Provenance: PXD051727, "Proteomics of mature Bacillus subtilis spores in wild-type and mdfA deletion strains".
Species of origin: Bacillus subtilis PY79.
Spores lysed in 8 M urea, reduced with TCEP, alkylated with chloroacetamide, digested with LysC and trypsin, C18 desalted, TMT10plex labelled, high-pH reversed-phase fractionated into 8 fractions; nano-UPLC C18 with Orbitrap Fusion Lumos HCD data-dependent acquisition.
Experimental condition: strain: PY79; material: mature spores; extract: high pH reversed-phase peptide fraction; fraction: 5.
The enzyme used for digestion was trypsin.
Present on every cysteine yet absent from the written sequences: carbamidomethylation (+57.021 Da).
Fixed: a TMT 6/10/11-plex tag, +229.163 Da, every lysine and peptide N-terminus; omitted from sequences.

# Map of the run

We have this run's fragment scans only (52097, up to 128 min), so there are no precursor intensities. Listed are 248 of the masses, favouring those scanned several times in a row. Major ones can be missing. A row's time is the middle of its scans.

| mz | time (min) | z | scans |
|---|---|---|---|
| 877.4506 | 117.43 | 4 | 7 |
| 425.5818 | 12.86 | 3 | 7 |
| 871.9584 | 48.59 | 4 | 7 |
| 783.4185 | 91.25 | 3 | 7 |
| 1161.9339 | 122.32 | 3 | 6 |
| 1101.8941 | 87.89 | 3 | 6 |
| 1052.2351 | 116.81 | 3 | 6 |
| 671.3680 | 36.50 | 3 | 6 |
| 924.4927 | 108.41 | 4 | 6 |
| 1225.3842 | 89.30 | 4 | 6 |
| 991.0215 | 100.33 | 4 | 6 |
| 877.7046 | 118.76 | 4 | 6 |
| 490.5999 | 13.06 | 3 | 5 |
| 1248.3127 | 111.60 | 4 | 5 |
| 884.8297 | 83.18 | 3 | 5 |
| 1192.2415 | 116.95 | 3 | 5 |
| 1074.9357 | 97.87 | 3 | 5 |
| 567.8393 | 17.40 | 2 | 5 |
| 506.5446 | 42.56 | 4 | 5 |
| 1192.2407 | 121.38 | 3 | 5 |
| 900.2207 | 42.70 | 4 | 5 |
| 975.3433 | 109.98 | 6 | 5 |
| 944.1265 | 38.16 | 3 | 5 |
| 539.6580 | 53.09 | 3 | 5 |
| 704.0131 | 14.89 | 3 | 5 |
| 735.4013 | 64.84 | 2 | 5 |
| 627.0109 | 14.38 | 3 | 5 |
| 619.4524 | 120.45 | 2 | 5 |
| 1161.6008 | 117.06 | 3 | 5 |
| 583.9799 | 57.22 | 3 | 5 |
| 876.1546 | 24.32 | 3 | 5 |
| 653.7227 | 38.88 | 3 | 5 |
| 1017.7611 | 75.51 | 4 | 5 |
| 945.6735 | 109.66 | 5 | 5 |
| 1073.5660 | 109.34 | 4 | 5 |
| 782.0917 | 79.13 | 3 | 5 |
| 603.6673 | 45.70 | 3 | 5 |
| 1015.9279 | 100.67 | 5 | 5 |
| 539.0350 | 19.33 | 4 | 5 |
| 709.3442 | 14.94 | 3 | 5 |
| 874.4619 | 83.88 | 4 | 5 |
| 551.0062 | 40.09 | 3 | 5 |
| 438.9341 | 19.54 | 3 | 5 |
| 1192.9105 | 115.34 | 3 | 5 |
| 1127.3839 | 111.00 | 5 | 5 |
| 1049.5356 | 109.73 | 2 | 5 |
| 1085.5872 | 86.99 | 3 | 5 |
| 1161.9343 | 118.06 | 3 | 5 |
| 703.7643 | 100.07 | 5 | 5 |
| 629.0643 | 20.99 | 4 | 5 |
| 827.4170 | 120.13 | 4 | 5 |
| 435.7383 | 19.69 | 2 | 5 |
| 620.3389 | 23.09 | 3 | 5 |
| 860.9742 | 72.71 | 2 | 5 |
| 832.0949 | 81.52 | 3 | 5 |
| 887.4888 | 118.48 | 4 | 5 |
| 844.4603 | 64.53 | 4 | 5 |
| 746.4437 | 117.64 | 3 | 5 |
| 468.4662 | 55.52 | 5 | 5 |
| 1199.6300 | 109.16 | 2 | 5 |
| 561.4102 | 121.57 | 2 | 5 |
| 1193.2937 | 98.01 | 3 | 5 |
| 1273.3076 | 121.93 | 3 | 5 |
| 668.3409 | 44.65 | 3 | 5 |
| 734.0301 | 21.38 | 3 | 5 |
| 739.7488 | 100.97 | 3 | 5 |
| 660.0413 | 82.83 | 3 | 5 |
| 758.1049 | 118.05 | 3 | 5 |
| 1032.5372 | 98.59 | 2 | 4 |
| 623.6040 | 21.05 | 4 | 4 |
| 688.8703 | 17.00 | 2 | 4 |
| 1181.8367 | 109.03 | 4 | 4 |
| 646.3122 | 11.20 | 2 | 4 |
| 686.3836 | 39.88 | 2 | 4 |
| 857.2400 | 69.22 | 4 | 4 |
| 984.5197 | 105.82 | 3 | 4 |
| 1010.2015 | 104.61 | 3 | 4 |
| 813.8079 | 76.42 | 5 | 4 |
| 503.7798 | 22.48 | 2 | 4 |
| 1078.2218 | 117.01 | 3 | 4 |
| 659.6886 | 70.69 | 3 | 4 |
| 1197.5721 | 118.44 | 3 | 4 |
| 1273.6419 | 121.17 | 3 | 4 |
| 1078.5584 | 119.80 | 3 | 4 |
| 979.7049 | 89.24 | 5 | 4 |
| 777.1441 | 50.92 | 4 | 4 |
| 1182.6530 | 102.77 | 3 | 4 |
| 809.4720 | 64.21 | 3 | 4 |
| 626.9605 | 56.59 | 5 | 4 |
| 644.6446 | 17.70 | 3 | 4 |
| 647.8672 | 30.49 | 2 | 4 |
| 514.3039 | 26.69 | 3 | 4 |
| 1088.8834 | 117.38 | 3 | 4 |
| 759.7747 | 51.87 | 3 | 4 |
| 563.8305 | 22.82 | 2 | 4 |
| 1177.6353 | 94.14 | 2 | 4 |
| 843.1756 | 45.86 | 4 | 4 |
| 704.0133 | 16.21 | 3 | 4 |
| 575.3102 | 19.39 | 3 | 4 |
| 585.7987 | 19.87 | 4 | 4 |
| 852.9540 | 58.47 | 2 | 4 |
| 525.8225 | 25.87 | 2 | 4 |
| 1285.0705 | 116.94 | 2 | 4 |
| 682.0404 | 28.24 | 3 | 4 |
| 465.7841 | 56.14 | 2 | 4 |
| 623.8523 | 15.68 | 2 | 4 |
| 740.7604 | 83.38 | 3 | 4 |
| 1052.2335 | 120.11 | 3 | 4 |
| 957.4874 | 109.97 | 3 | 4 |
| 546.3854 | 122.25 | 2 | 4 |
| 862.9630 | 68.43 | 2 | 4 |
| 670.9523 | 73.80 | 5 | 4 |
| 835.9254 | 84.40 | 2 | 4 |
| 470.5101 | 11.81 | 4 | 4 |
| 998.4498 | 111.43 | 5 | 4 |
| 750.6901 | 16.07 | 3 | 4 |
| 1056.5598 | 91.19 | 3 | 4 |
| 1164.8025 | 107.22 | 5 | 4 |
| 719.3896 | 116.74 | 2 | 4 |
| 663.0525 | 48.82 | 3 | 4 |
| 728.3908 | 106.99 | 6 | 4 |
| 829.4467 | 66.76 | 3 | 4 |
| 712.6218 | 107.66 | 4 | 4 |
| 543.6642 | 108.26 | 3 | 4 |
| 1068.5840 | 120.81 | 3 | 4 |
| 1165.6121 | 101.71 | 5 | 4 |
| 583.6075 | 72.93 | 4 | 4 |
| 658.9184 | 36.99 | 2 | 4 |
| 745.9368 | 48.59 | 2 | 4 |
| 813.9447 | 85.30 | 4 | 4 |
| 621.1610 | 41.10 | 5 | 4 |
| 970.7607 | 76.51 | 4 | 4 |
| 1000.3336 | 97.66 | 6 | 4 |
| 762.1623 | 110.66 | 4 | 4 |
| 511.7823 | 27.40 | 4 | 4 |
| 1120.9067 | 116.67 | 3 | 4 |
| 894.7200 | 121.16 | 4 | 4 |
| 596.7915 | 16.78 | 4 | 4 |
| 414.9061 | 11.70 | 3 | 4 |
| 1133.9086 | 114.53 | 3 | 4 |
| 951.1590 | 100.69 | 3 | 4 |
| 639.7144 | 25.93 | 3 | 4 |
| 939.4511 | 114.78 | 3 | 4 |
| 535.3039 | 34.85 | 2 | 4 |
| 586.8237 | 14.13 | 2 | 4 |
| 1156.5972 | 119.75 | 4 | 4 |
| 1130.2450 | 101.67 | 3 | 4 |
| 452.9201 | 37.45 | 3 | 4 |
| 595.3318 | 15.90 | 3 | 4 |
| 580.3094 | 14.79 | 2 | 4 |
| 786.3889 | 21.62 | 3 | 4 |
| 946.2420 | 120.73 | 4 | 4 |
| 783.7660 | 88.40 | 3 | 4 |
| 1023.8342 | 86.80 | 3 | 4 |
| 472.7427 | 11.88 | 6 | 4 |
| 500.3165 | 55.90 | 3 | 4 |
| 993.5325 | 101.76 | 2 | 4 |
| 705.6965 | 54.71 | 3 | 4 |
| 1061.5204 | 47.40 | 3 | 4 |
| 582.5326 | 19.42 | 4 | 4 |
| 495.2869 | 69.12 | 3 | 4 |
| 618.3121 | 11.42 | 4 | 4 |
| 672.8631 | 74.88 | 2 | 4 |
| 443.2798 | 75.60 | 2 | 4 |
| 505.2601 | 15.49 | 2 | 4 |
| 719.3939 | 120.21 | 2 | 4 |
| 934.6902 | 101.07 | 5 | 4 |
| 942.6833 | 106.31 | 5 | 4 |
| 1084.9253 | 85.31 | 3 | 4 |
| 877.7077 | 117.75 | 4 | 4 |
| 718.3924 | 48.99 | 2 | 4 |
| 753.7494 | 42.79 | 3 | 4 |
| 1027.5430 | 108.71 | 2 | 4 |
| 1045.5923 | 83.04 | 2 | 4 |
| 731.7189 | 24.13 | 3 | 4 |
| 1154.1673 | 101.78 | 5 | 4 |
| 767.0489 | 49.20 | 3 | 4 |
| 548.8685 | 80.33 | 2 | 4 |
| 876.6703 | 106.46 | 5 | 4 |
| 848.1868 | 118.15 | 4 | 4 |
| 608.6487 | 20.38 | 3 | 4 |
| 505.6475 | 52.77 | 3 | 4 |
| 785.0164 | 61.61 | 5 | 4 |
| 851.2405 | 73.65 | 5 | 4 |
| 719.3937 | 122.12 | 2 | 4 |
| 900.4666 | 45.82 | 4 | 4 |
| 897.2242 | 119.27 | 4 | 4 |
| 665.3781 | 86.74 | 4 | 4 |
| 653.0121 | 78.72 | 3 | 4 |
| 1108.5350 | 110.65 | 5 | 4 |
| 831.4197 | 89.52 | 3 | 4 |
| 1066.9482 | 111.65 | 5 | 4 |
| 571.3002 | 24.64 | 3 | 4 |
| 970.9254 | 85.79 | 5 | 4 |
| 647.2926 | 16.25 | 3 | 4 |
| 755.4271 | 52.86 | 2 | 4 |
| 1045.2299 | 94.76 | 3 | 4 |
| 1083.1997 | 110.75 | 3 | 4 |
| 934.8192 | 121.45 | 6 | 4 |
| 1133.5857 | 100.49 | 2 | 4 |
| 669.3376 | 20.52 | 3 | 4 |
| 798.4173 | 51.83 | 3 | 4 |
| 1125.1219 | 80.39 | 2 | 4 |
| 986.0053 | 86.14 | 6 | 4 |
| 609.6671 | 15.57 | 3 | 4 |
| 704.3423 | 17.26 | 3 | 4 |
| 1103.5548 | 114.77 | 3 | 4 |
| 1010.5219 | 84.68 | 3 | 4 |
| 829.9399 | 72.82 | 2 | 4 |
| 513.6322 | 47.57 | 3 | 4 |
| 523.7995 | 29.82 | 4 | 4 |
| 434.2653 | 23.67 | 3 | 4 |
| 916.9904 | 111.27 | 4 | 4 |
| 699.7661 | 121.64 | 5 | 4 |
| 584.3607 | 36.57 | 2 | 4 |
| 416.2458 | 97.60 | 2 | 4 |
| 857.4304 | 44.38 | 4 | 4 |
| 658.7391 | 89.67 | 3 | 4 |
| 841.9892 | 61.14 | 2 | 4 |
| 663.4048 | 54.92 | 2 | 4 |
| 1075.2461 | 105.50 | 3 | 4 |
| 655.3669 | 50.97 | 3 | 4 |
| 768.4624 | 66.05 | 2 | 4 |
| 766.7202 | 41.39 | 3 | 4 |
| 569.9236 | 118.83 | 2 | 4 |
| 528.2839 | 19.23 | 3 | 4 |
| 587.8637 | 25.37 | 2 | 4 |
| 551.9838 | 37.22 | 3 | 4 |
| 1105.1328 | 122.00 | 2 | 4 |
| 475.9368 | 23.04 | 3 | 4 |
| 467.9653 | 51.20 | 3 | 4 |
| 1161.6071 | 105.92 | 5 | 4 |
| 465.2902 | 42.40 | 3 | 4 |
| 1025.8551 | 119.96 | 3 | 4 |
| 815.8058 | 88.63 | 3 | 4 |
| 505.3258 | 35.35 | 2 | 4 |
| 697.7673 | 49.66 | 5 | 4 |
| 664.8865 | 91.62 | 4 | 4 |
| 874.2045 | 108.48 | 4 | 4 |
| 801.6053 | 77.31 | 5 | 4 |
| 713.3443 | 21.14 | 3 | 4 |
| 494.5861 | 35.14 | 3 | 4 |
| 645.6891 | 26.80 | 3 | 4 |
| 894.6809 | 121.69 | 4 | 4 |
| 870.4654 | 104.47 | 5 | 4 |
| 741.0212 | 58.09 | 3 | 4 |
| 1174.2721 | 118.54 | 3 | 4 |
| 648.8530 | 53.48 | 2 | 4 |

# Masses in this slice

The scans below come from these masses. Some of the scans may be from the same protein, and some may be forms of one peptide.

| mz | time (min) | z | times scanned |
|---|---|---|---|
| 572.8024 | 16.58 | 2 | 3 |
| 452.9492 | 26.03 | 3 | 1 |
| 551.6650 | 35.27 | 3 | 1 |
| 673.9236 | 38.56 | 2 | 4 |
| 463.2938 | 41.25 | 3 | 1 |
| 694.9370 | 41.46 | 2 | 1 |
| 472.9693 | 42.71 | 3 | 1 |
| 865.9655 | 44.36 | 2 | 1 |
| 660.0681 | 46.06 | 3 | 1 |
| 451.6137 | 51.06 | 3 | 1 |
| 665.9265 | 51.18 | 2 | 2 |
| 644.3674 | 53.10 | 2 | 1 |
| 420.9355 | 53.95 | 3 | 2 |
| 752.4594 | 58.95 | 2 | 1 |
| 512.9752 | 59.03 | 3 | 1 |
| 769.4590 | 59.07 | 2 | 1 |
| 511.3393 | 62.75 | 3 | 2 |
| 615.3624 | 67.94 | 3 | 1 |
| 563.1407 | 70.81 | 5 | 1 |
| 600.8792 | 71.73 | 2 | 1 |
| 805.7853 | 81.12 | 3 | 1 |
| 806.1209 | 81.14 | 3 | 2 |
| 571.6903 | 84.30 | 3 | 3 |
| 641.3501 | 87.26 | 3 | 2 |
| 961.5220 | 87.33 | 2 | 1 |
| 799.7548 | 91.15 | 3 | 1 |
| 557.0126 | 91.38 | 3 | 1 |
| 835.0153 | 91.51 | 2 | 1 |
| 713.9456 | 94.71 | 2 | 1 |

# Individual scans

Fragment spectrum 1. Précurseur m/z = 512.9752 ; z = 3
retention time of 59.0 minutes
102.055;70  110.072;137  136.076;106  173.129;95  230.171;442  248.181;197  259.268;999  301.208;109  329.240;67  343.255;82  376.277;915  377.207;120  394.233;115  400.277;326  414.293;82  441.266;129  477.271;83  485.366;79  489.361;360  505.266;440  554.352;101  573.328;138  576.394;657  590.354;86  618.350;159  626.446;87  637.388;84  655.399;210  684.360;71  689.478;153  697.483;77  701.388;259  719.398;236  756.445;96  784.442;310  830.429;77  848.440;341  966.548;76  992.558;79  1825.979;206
Shortlist: {"M[Oxidation]QLTELSIK": 0.99}
Source protein: Putative cysteine ligase BshC (bshC, P55342)
Ions assigned: 376.28 is y1, 576.39 is y3, 230.17 is tag ion, 505.27 is b2, 489.36 is y2, 848.44 is b5, 784.44 is b5-CH4SO, 701.39 is b4-H2O, 719.40 is b4, 655.40 is b4-CH4SO, 618.35 is b3, 689.48 is y4, 441.27 is b2-CH4SO, 377.21 is b1, 554.35 is b3-CH4SO, 590.35 is a3, 477.27 is a2, 830.43 is b5-H2O, 102.06 is E immonium

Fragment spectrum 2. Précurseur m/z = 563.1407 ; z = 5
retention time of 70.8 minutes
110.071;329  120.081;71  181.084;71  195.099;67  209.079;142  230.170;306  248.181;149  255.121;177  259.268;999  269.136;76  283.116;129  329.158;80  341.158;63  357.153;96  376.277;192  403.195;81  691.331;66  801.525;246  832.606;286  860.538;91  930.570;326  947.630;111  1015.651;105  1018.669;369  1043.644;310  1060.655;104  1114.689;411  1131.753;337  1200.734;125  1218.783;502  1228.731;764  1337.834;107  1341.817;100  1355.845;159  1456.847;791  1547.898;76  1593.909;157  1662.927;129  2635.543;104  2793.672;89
Shortlist: {"VKDELANIDHSIADVKK": 0.99}
Source protein: Petrobactin-binding protein YclQ (yclQ, P94421)
Ions assigned: 1456.85 is b9, 1228.73 is b7, 1218.78 is y7, 1114.69 is b6, 1018.67 is y5, 1131.75 is y6, 110.07 is H immonium, 930.57 is b4, 1043.64 is b5, 230.17 is tag ion, 832.61 is y3, 801.53 is b3, 376.28 is y1, 1355.85 is y8, 1593.91 is b10, 1662.93 is b11-H2O, 1200.73 is a7, 947.63 is y4, 1337.83 is y8-H2O, 1015.65 is a5, 1341.82 is b8

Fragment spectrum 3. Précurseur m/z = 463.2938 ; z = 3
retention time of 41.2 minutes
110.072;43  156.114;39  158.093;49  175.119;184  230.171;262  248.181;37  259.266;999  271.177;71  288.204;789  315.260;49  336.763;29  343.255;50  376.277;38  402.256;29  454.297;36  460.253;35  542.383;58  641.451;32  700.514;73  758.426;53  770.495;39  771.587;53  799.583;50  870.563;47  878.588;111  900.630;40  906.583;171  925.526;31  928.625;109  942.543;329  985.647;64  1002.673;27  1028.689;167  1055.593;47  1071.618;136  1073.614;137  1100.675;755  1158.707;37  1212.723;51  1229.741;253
Shortlist: {"LKVEGDLR": 0.99}
Source protein: Small ribosomal subunit protein uS13 (rpsM, P20282)
Ions assigned: 288.20 is y2, 1100.68 is b6, 230.17 is tag ion, 175.12 is y1, 928.63 is b4, 700.51 is b2, 271.18 is y2-NH3, 985.65 is b5, 771.59 is a3, 343.26 is b1, 799.58 is b3, 158.09 is y1-NH3, 315.26 is a1, 900.63 is a4, 460.25 is y4

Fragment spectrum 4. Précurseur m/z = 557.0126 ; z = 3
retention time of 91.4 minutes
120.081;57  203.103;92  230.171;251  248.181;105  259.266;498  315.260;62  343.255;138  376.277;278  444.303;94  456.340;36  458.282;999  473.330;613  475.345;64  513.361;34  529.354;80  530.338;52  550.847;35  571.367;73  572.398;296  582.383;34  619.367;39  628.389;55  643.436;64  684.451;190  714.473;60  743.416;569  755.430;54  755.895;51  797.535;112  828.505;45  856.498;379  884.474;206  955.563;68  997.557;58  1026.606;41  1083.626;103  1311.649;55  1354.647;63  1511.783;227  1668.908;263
Shortlist: {"LGLDDIVAGLPK": 0.99}
Source protein: Petrobactin-binding protein YclQ (yclQ, P94421)
Ions assigned: 473.33 is y2, 743.42 is b5, 856.50 is b6, 376.28 is y1, 230.17 is tag ion, 343.26 is b1, 1083.63 is b9, 955.56 is b7, 643.44 is y4, 315.26 is a1, 714.47 is y5, 628.39 is b4, 828.51 is a6, 1026.61 is b8, 513.36 is b3
Probable second peptide in the scan: LWPEELVPVK, charge 3, m/z 556.68; its peaks: 475.35 is y2, 572.40 is y3, 755.43 is b4, 884.47 is b5, 997.56 is b6

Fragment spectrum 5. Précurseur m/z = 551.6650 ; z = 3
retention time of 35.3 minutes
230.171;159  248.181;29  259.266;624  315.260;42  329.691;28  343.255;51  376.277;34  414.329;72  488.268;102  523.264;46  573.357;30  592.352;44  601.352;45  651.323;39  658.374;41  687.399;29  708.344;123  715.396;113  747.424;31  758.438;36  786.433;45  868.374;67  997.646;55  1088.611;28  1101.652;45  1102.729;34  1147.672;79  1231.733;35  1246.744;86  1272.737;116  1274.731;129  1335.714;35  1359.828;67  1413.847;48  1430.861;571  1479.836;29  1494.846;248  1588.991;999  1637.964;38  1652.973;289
Shortlist: not identified

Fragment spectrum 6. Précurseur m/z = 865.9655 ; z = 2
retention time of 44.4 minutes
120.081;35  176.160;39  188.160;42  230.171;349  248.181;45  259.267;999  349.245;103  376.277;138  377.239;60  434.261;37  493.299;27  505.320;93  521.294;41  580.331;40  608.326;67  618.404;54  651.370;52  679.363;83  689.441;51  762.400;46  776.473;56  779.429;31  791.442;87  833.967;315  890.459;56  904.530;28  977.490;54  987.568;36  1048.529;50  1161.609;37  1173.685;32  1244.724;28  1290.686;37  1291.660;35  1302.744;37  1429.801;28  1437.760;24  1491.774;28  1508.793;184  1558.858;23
Shortlist: {"FGSSAM[Oxidation]QSAIEK as its M+1 isotope": 0.99}
Source protein: Putative cysteine ligase BshC (bshC, P55342)
Ions assigned: 230.17 is tag ion, 376.28 is y1, 349.25 is a1, 505.32 is y2, 679.36 is b5, 608.33 is b4, 377.24 is b1, 890.46 is b7-CH4SO, 776.47 is y5, 977.49 is b8-CH4SO, 618.40 is y3, 651.37 is a5, 689.44 is y4, 1048.53 is b9-CH4SO, 762.40 is b6-CH4SO, 521.29 is b3, 580.33 is a4, 1161.61 is b10-CH4SO, 434.26 is b2, 987.57 is y7-CH4SO, 120.08 is F immonium, 904.53 is y6, 493.30 is a3

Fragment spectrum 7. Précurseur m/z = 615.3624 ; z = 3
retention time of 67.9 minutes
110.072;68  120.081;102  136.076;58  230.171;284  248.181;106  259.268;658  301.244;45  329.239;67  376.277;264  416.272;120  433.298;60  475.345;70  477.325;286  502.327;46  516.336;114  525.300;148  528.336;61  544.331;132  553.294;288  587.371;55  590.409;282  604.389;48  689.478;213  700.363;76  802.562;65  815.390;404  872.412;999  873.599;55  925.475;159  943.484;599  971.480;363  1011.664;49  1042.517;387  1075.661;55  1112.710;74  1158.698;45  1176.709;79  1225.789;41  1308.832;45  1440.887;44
Shortlist: {"EGHFDGVAIVLTK": 0.99}
Source protein: Pantothenate synthetase (panC, P52998)
Ions assigned: 872.41 is b6, 943.48 is a7, 815.39 is b5, 1042.52 is b8, 971.48 is b7, 553.29 is b3, 477.33 is y2, 230.17 is tag ion, 590.41 is y3, 376.28 is y1, 689.48 is y4, 525.30 is a3, 120.08 is F immonium, 700.36 is b4, 110.07 is H immonium, 802.56 is y5, 873.60 is y6

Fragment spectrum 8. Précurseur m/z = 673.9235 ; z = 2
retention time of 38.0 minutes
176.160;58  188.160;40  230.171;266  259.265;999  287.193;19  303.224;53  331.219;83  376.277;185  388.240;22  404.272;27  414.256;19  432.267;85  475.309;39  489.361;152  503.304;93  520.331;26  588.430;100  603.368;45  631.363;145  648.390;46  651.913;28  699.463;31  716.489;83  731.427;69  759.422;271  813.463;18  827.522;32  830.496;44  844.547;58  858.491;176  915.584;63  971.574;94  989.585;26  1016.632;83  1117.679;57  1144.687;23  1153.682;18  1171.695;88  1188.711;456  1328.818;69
Shortlist: {"TTAQQVLK": 0.99}
Source protein: Small ribosomal subunit protein uS13 (rpsM, P20282)
Ions assigned: 759.42 is b5, 230.17 is tag ion, 376.28 is y1, 858.49 is b6, 489.36 is y2, 631.36 is b4, 588.43 is y3, 971.57 is b7, 503.30 is b3, 432.27 is b2, 716.49 is y4, 1016.63 is y7, 331.22 is b1, 731.43 is a5, 915.58 is y6, 844.55 is y5, 303.22 is a1, 603.37 is a4, 830.50 is a6, 475.31 is a3, 827.52 is y5-NH3, 699.46 is y4-NH3, 404.27 is a2, 414.26 is b2-H2O

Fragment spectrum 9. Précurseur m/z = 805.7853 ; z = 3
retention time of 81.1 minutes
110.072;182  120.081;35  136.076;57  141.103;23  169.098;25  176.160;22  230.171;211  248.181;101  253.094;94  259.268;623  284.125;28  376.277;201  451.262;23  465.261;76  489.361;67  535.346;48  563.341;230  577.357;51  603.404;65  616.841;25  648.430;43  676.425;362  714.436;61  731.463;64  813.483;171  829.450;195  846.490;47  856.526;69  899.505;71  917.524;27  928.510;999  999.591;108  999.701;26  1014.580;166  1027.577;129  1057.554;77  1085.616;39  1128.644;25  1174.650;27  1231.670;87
Shortlist: {"YGLIHDVFGVAPADQNIK": 0.99}
Source protein: Petrobactin-binding protein YclQ (yclQ, P94421)
Ions assigned: 928.51 is b6, 676.43 is b4, 563.34 is b3, 230.17 is tag ion, 376.28 is y1, 110.07 is H immonium, 813.48 is b5, 1014.58 is y7, 1027.58 is b7, 999.59 is a7, 253.09 is int(HD), 1231.67 is b9, 489.36 is y2, 603.40 is y3, 731.46 is y4, 714.44 is y4-NH3, 136.08 is Y immonium, 535.35 is a3, 846.49 is y5, 648.43 is a4, 1085.62 is y8, 120.08 is F immonium, 284.13 is int(PAD), 1174.65 is b8, 917.52 is y6, 169.10 is int(AP), 141.10 is int(AP-CO)

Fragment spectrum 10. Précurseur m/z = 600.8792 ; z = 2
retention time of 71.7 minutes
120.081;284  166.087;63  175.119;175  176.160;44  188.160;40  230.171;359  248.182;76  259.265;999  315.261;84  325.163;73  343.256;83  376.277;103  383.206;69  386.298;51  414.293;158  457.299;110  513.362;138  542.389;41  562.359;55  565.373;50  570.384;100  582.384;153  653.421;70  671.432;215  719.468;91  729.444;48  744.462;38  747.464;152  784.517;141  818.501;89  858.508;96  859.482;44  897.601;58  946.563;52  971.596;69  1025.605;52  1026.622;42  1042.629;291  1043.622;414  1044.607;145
Shortlist: {"LNITILER": 0.99}
Source protein: Putative cysteine ligase BshC (bshC, P55342)
Ions assigned: 230.17 is tag ion, 671.43 is b4, 175.12 is y1, 784.52 is b5, 457.30 is b2, 570.38 is b3, 858.51 is y7, 315.26 is a1, 343.26 is b1, 653.42 is b4-H2O, 897.60 is b6, 542.39 is a3, 744.46 is y6

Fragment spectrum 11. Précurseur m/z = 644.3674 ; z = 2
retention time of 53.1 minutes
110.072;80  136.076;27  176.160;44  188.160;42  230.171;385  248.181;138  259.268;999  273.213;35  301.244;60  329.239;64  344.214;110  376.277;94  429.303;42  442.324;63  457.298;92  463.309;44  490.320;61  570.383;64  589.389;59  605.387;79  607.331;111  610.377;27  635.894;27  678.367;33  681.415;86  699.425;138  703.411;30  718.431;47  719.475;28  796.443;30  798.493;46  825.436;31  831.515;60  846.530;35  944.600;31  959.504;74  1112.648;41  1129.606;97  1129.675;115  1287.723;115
Shortlist: {"VYDAFSK": 0.90}
Source protein: PTS sucrose-specific enzyme IIBC component (sacP, A8HU62)
Ions assigned: 230.17 is tag ion, 607.33 is b3, 376.28 is y1, 681.42 is y4, 959.50 is y6, 329.24 is b1, 301.24 is a1, 463.31 is y2, 678.37 is b4, 825.44 is b5, 796.44 is y5, 136.08 is Y immonium, 610.38 is y3
Probable second peptide in the scan: NLLEVNK, charge 2, m/z 644.41; its peaks: 457.30 is b2, 490.32 is y2, 570.38 is b3, 589.39 is y3, 699.43 is b4, 718.43 is y4, 798.49 is b5, 831.52 is y5, 944.60 is y6

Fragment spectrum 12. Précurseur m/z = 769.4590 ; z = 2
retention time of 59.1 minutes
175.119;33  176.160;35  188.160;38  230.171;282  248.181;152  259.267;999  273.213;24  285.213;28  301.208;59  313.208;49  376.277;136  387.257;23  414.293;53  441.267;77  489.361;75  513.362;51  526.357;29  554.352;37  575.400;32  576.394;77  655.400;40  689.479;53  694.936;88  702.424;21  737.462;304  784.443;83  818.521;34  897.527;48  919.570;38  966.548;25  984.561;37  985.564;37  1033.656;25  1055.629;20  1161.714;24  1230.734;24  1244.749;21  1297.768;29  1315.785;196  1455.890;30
Shortlist: {"M[Oxidation]QLTELSIK as its M+1 isotope": 0.90}
Source protein: Putative cysteine ligase BshC (bshC, P55342)
Ions assigned: 230.17 is tag ion, 376.28 is y1, 784.44 is b5-CH4SO, 576.39 is y3, 441.27 is b2-CH4SO, 489.36 is y2, 689.48 is y4, 897.53 is b6-CH4SO, 655.40 is b4-CH4SO, 919.57 is y6, 985.56 is b7-CH4SO M+1, 554.35 is b3-CH4SO, 984.56 is b7-CH4SO, 818.52 is y5

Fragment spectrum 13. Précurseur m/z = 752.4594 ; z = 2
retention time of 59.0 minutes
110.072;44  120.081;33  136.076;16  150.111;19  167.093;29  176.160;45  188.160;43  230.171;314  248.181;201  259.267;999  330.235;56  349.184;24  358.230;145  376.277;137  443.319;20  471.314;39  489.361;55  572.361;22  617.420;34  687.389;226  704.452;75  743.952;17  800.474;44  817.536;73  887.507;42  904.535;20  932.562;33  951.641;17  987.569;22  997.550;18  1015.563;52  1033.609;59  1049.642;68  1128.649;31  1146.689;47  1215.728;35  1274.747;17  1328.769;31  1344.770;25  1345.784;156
Shortlist: {"QITDISQLK": 0.99}
Source protein: Pantothenate synthetase (panC, P52998)
Ions assigned: 230.17 is tag ion, 687.39 is b4, 358.23 is b1, 376.28 is y1, 704.45 is y4, 817.54 is y5, 1033.61 is y7, 330.24 is a1, 489.36 is y2, 1015.56 is b7, 1146.69 is y8, 800.47 is b5, 887.51 is b6, 471.31 is b2, 617.42 is y3, 932.56 is y6, 1128.65 is b8, 987.57 is a7, 572.36 is b3, 443.32 is a2, 997.55 is b7-H2O, 743.95 is p-NH3++

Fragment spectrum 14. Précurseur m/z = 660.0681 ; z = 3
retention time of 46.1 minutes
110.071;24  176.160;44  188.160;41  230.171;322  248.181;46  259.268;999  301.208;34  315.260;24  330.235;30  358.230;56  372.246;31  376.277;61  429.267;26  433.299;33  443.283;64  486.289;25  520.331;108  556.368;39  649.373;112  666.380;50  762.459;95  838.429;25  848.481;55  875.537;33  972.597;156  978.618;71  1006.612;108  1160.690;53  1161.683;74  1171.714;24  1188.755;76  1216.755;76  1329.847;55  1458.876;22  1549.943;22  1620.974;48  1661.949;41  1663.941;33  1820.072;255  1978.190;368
Shortlist: {"QAGYKPIIESGK": 0.99}
Source protein: Putative cysteine ligase BshC (bshC, P55342)
Ions assigned: 1978.19 is p, 230.17 is tag ion, 972.60 is y7, 649.37 is y4, 520.33 is y3, 1006.61 is b5, 762.46 is y5, 1216.76 is b7, 1188.76 is a7, 978.62 is a5, 376.28 is y1, 358.23 is b1, 1620.97 is y11, 433.30 is y2, 875.54 is y6, 330.24 is a1, 429.27 is b2, 486.29 is b3, 1549.94 is y10, 1458.88 is b9

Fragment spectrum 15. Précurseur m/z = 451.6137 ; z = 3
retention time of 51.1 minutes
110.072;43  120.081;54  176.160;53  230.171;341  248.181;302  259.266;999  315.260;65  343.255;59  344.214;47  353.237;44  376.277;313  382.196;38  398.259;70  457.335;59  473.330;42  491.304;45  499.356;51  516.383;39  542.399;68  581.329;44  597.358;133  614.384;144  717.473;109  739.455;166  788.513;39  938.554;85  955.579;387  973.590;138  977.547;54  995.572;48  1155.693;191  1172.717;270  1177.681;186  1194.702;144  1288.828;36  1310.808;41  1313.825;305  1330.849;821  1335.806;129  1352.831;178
Shortlist: {"IRDIIDK and a sodium ion in place of a proton (+21.982 Da), position not fixed by the fragments": 0.85}
Source protein: Small ribosomal subunit protein uS13 (rpsM, P20282) (or a close relative)
Ions assigned: 230.17 is tag ion, 376.28 is y1, 1352.83 is p, 739.46 is y4, 614.38 is b3, 597.36 is b3-NH3, 315.26 is a1, 343.26 is b1, 499.36 is b2

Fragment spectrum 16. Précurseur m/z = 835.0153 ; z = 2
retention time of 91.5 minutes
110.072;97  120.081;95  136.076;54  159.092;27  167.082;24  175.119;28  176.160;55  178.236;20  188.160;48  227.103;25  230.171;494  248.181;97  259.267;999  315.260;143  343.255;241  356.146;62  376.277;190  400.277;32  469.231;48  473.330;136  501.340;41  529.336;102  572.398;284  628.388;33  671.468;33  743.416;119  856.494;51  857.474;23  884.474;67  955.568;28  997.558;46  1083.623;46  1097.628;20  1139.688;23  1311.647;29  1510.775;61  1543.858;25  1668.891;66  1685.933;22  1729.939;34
The same neutral mass as scan 4, at another charge and at about the same time. Shared peaks include that scan's b1, b4, b5, b6, b7, b9, y1 and y2.
Shortlist: {"LGLDDIVAGLPK": 0.99}
Source protein: Petrobactin-binding protein YclQ (yclQ, P94421)
Ions assigned: 230.17 is tag ion, 343.26 is b1, 376.28 is y1, 315.26 is a1, 473.33 is y2, 743.42 is b5, 856.49 is b6, 1083.62 is b9, 628.39 is b4, 400.28 is b2, 955.57 is b7

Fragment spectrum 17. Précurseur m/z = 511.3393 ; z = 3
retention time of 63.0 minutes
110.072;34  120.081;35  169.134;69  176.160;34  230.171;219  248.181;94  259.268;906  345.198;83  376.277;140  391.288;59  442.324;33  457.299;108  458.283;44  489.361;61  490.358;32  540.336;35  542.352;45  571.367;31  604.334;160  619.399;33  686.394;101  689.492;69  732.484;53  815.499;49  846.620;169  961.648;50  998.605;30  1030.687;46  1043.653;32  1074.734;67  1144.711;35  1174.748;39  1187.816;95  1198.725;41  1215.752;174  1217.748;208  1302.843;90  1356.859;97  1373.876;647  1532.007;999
Shortlist: {"DIIDKLK": 0.99}
Source protein: Small ribosomal subunit protein uS13 (rpsM, P20282)
Ions assigned: 1532.01 is p, 230.17 is tag ion, 846.62 is y3, 376.28 is y1, 686.39 is b4, 1187.82 is y6, 345.20 is b1, 1074.73 is y5, 489.36 is y2, 961.65 is y4, 458.28 is b2, 1043.65 is b5, 571.37 is b3

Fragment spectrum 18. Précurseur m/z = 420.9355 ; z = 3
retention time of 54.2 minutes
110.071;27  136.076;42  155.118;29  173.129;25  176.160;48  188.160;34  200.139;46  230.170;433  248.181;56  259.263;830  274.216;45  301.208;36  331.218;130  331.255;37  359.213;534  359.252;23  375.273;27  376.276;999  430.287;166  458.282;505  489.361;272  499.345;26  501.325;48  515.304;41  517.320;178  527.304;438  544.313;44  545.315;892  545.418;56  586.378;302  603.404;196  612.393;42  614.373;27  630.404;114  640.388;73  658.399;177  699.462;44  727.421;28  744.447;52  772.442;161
Shortlist: {"EVSLNIK": 0.99}
Source protein: Small ribosomal subunit protein uS13 (rpsM, P20282)
Ions assigned: 376.28 is y1, 545.32 is b3, 359.21 is b1, 458.28 is b2, 527.30 is b3-H2O, 230.17 is tag ion, 586.38 is y3-NH3, 489.36 is y2, 603.40 is y3, 517.32 is a3, 658.40 is b4, 430.29 is a2, 772.44 is b5, 331.22 is a1, 630.40 is a4, 640.39 is b4-H2O, 744.45 is a5, 699.46 is y4-NH3, 359.25 is y1-NH3

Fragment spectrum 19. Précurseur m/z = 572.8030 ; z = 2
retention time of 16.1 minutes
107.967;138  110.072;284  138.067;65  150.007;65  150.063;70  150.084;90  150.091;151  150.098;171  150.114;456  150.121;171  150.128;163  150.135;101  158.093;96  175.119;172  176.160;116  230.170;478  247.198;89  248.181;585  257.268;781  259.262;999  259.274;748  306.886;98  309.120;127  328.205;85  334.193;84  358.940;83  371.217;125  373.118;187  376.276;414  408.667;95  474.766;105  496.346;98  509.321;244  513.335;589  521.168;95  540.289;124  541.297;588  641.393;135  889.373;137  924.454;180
Shortlist: unidentified

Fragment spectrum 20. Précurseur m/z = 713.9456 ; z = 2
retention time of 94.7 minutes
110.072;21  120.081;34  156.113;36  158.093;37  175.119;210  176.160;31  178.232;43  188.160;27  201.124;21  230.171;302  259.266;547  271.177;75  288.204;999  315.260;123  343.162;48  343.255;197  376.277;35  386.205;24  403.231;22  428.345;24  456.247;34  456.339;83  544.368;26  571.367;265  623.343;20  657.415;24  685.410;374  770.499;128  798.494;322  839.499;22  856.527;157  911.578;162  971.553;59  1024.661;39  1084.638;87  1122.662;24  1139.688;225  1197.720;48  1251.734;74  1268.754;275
Shortlist: {"LIDNIIIDIR": 0.99}
Source protein: Pantothenate synthetase (panC, P52998)
Ions assigned: 288.20 is y2, 685.41 is b4, 798.49 is b5, 230.17 is tag ion, 571.37 is b3, 1139.69 is b8, 175.12 is y1, 343.26 is b1, 911.58 is b6, 856.53 is y7, 770.50 is a5, 315.26 is a1, 1084.64 is y9, 456.34 is b2, 271.18 is y2-NH3, 971.55 is y8, 343.16 is int(IDN), 1024.66 is b7, 158.09 is y1-NH3, 456.25 is int(IDNI), 1122.66 is b8-NH3, 428.35 is a2, 657.42 is a4, 386.21 is y3-NH3, 839.50 is y7-NH3, 403.23 is y3

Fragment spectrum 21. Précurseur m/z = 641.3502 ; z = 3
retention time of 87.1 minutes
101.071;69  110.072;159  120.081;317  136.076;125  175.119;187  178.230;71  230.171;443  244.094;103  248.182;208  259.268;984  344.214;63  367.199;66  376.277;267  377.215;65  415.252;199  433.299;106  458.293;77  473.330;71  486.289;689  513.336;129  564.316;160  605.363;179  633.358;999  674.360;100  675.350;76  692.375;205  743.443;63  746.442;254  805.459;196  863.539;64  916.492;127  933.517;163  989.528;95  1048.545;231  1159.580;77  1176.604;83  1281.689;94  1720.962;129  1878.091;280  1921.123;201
Shortlist: {"NAAFIQDQLQFLER": 0.99}
Source protein: Putative cysteine ligase BshC (bshC, P55342)
Ions assigned: 633.36 is b4, 486.29 is b3, 230.17 is tag ion, 120.08 is F immonium, 746.44 is b5, 1048.55 is y8, 692.38 is y5, 415.25 is b2, 805.46 is y6, 175.12 is y1, 605.36 is a4, 933.52 is y7, 564.32 is y4, 916.49 is y7-NH3, 244.09 is int(QD), 674.36 is y5-H2O, 989.53 is b7, 1176.60 is y9, 458.29 is a3, 1159.58 is y9-NH3, 675.35 is y5-NH3, 101.07 is Q immonium, 344.21 is b1

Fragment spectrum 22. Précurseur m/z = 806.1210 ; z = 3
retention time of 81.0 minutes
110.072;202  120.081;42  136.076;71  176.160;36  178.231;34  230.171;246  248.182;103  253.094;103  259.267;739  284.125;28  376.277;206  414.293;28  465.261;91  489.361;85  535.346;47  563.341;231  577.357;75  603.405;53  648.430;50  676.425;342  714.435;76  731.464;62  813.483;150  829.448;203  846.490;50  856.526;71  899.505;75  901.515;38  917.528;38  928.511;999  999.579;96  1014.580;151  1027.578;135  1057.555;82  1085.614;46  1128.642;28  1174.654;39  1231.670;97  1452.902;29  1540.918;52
Shortlist: {"YGLIHDVFGVAPADQNIK as its M+1 isotope": 0.99}
Source protein: Petrobactin-binding protein YclQ (yclQ, P94421)
Ions assigned: 928.51 is b6, 676.43 is b4, 230.17 is tag ion, 563.34 is b3, 376.28 is y1, 110.07 is H immonium, 1014.58 is y7, 813.48 is b5, 1027.58 is b7, 253.09 is int(HD), 1231.67 is b9, 999.58 is a7, 489.36 is y2, 714.44 is y4-NH3, 136.08 is Y immonium, 731.46 is y4, 603.41 is y3, 846.49 is y5, 648.43 is a4, 535.35 is a3, 1085.61 is y8, 120.08 is F immonium, 1174.65 is b8, 917.53 is y6, 284.13 is int(PAD)

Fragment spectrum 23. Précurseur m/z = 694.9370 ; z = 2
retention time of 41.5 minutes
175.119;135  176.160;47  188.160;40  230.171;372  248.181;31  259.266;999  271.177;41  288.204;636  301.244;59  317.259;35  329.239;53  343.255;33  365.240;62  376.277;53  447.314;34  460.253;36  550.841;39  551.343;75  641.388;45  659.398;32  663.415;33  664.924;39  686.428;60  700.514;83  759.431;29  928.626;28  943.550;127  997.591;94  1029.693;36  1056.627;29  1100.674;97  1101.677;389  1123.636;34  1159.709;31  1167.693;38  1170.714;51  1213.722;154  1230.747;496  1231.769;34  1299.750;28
Shortlist: {"LKVEGDLR as its M+1 isotope": 0.99}
Source protein: Small ribosomal subunit protein uS13 (rpsM, P20282)
Ions assigned: 288.20 is y2, 1101.68 is b6 M+1, 230.17 is tag ion, 175.12 is y1, 1100.67 is b6, 700.51 is b2, 551.34 is b6++ M+1, 271.18 is y2-NH3, 550.84 is b6++, 460.25 is y4, 343.26 is b1, 928.63 is b4

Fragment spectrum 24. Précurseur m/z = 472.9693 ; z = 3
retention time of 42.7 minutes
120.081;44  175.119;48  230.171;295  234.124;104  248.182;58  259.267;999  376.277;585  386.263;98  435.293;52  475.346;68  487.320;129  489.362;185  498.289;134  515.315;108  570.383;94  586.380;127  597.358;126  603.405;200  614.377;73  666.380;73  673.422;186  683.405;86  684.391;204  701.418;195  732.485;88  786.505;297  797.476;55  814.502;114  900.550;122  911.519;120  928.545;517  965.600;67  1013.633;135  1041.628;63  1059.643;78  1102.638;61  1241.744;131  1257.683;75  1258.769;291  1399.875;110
Compared with scan 18, this peptide measures about 156.10 Da heavier. The peaks in common include scan 18's y1, y2 and y3. Moved by the same mass: scan 18's b1 to 515.32 (b2 here), b3 to 701.42 (b4 here), b4 to 814.50 (b5 here), b5 to 928.55 (b6 here).
Shortlist: {"REVSLNIK": 0.99}
Source protein: Small ribosomal subunit protein uS13 (rpsM, P20282)
Ions assigned: 376.28 is y1, 928.55 is b6, 786.51 is a5, 230.17 is tag ion, 684.39 is b4-NH3, 603.41 is y3, 701.42 is b4, 673.42 is a4, 489.36 is y2, 1013.63 is a7, 498.29 is b2-NH3, 487.32 is a2, 597.36 is b3-NH3, 900.55 is a6, 911.52 is b6-NH3, 814.50 is b5, 515.32 is b2, 683.41 is b4-H2O, 1041.63 is b7, 797.48 is b5-NH3

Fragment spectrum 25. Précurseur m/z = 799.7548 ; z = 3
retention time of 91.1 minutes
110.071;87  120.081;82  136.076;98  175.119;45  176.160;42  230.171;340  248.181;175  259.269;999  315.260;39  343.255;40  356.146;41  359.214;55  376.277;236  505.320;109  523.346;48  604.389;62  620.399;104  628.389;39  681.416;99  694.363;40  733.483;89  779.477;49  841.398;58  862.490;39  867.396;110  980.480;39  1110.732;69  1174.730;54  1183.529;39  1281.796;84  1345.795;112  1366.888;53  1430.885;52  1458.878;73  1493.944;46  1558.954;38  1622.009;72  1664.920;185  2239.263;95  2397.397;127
Shortlist: {"DVSYM[Oxidation]DSTGLGVFVGTFK": 0.90}
Source protein: Anti-sigma-B factor antagonist (rsbV, P17903)
Ions assigned: 230.17 is tag ion, 376.28 is y1, 681.42 is y4, 136.08 is Y immonium, 120.08 is F immonium, 841.40 is b5, 523.35 is y2, 694.36 is b4

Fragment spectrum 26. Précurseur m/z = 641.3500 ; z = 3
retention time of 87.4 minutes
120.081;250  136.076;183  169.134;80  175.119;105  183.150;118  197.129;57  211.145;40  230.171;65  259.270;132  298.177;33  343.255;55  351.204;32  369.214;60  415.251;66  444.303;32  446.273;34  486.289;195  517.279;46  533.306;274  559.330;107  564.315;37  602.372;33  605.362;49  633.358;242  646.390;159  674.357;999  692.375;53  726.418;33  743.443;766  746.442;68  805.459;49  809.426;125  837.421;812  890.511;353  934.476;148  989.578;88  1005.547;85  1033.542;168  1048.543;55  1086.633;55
Same precursor as scan 21 and at about the same time. Recurring here: scan 21's b3, b4, b5, y1, y4, y5, y6 and y8.
Shortlist: {"NAAFIQDQLQFLER": 0.99}
Source protein: Putative cysteine ligase BshC (bshC, P55342)
Ions assigned: 674.36 is y5-H2O, 120.08 is F immonium, 633.36 is b4, 486.29 is b3, 175.12 is y1, 746.44 is b5, 415.25 is b2, 230.17 is tag ion, 1048.54 is y8, 692.38 is y5, 805.46 is y6, 605.36 is a4, 517.28 is int(QLQF), 564.32 is y4

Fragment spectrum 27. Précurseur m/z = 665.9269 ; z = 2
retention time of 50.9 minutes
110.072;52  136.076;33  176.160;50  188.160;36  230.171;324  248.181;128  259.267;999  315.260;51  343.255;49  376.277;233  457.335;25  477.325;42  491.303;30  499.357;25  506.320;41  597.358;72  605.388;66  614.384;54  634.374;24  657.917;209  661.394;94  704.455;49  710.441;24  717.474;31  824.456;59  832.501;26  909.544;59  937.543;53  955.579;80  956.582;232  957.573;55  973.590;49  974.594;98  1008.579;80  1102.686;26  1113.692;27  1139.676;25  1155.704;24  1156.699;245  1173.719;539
Compared with scan 15, the neutral mass is about 21.98 Da lighter. Shared peaks include scan 15's b1, b2, b3 and y1. Shifted by that mass: that scan's y4 to 717.47.
Shortlist: {"IRDIIDK": 0.95}
Source protein: Small ribosomal subunit protein uS13 (rpsM, P20282) (or a close relative)
Ions assigned: 230.17 is tag ion, 376.28 is y1, 955.58 is b6, 597.36 is b3-NH3, 614.38 is b3, 315.26 is a1, 343.26 is b1, 717.47 is y4, 491.30 is y2, 832.50 is y5, 499.36 is b2, 710.44 is b4-NH3

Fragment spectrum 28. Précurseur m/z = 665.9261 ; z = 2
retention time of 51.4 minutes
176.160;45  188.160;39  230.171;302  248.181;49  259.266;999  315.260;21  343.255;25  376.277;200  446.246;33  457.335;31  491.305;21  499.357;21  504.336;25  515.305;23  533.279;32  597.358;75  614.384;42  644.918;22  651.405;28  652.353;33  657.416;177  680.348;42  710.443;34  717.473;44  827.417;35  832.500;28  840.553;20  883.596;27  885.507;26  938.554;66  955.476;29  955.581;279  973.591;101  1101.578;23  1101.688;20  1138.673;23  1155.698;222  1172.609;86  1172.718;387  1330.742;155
Same precursor as scan 27. Shared peaks include scan 27's b1, b2, b3, b6, y1, y2, y4 and y5.
Shortlist: {"IRDIIDK": 0.95}
Source protein: Small ribosomal subunit protein uS13 (rpsM, P20282) (or a close relative)
Ions assigned: 230.17 is tag ion, 955.58 is b6, 376.28 is y1, 657.42 is p-NH3++, 597.36 is b3-NH3, 938.55 is b6-NH3, 717.47 is y4, 614.38 is b3, 710.44 is b4-NH3, 832.50 is y5, 343.26 is b1, 499.36 is b2, 491.31 is y2, 315.26 is a1, 840.55 is b5

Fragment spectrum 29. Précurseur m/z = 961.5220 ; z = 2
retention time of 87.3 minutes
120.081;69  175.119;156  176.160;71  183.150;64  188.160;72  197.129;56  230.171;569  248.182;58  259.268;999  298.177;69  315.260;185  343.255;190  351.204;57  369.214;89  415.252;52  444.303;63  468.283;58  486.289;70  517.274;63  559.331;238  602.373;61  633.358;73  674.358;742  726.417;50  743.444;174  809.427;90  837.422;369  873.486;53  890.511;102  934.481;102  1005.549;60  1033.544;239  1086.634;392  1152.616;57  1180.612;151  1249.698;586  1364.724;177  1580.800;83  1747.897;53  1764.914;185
Same neutral mass as scan 21, at another charge and at about the same time. Recurring here: scan 21's b2, b3, b4 and y1.
Shortlist: {"NAAFIQDQLQFLER": 0.90}
Source protein: Putative cysteine ligase BshC (bshC, P55342)
Ions assigned: 674.36 is y5-H2O, 230.17 is tag ion, 175.12 is y1, 633.36 is b4, 486.29 is b3, 120.08 is F immonium, 468.28 is b3-H2O, 415.25 is b2
Probable second peptide in the scan: LTDDYPVFPISAVTR, charge 2, m/z 962.02; its peaks: 444.30 is b2, 559.33 is b3, 743.44 is y7, 837.42 is b5, 890.51 is y8, 934.48 is b6, 1033.54 is b7, 1086.63 is y10, 1180.61 is b8, 1249.70 is y11, 1364.72 is y12, 1580.80 is y14

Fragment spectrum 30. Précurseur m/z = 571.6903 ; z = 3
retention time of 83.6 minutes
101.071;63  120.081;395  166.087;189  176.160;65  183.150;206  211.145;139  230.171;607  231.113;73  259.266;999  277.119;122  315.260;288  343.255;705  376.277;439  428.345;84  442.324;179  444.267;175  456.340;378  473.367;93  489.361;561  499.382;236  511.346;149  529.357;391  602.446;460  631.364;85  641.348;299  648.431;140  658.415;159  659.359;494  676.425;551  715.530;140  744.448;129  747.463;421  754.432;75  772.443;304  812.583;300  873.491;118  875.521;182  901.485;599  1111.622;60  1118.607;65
Shortlist: {"VDQSLEPLLLK": 0.99}
Source protein: Putative cysteine ligase BshC (bshC, P55342)
Ions assigned: 230.17 is tag ion, 901.49 is b6, 489.36 is y2, 659.36 is b4, 602.45 is y3, 376.28 is y1, 772.44 is b5, 812.58 is y5, 641.35 is b4-H2O, 444.27 is b2, 715.53 is y4, 744.45 is a5, 873.49 is a6, 631.36 is a4, 754.43 is b5-H2O, 101.07 is Q immonium, 1111.62 is b8

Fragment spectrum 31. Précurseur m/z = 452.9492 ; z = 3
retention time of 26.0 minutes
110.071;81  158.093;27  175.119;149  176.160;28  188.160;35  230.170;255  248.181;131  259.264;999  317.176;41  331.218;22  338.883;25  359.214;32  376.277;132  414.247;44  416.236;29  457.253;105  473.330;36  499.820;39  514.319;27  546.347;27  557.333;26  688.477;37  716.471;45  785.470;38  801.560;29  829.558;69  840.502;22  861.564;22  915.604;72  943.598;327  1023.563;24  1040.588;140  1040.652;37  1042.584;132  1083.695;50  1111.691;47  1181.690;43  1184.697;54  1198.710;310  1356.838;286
Shortlist: {"EKLNPAAR": 0.99}
Source protein: PTS sucrose-specific enzyme IIBC component (sacP, A8HU62)
Ions assigned: 943.60 is b4, 1356.84 is p, 230.17 is tag ion, 175.12 is y1, 915.60 is a4, 829.56 is b3, 1083.70 is a6, 1111.69 is b6, 716.47 is b2, 414.25 is y4, 499.82 is y7++, 1040.65 is b5, 688.48 is a2, 359.21 is b1, 801.56 is a3, 158.09 is y1-NH3, 331.22 is a1

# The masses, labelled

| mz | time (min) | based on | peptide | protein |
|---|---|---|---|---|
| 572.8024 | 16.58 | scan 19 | unassigned | - |
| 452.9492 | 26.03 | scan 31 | EKLNPAAR | sacP |
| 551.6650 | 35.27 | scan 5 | unassigned | - |
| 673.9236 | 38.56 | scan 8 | TTAQQVLK | rpsM |
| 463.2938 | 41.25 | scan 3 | LKVEGDLR | rpsM |
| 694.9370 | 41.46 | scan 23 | LKVEGDLR as its M+1 isotope | rpsM |
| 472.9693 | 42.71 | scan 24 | REVSLNIK | rpsM |
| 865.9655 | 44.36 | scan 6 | FGSSAM[Oxidation]QSAIEK as its M+1 isotope | bshC |
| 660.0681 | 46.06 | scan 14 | QAGYKPIIESGK | bshC |
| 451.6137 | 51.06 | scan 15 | IRDIIDK and a sodium ion in place of a proton (+21.982 Da), position not fixed by the fragments | rpsM (or a close relative) |
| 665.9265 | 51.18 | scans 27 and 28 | IRDIIDK | rpsM (or a close relative) |
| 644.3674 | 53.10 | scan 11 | VYDAFSK | sacP |
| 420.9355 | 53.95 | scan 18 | EVSLNIK | rpsM |
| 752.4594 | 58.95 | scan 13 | QITDISQLK | panC |
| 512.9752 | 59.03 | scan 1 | M[Oxidation]QLTELSIK | bshC |
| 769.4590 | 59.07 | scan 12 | M[Oxidation]QLTELSIK as its M+1 isotope | bshC |
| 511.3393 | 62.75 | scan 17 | DIIDKLK | rpsM |
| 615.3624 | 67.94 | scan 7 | EGHFDGVAIVLTK | panC |
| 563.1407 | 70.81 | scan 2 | VKDELANIDHSIADVKK | yclQ |
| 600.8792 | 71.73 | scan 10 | LNITILER | bshC |
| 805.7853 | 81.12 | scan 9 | YGLIHDVFGVAPADQNIK | yclQ |
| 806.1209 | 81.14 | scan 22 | YGLIHDVFGVAPADQNIK as its M+1 isotope | yclQ |
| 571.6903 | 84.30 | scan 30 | VDQSLEPLLLK | bshC |
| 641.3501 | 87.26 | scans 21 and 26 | NAAFIQDQLQFLER | bshC |
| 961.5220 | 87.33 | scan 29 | NAAFIQDQLQFLER | bshC |
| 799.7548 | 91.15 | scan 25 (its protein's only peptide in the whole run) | DVSYM[Oxidation]DSTGLGVFVGTFK | rsbV (rests on one peptide) |
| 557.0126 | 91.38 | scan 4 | LGLDDIVAGLPK | yclQ |
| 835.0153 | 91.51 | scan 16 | LGLDDIVAGLPK | yclQ |
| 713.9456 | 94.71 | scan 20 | LIDNIIIDIR | panC |

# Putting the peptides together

- Scans 1, 6, 10, 12, 14, 21, 26, 29 and 30: 6 peptides of Putative cysteine ligase BshC (bshC, P55342). These scans cover residues 1-9, 67-78, 268-279, 378-385 and 447-471 of its 539 residues.
- Scans 2, 4, 9, 16 and 22: 3 peptides of Petrobactin-binding protein YclQ (yclQ, P94421). These scans cover residues 71-82, 169-185 and 213-230 of its 317 residues.
- Scans 3, 8, 15, 17, 18, 23, 24, 27 and 28: 6 peptides of Small ribosomal subunit protein uS13 (rpsM, P20282). These scans cover residues 28-35 and 56-78 of its 121 residues. 1 of the peptides could also come from a close relative.
- Scans 7, 13 and 20: 3 peptides of Pantothenate synthetase (panC, P52998). These scans cover residues 3-11, 122-134 and 272-281 of its 286 residues.
- Scans 11 and 31: 2 peptides of PTS sucrose-specific enzyme IIBC component (sacP, A8HU62). These scans cover residues 73-79 and 97-104 of its 461 residues.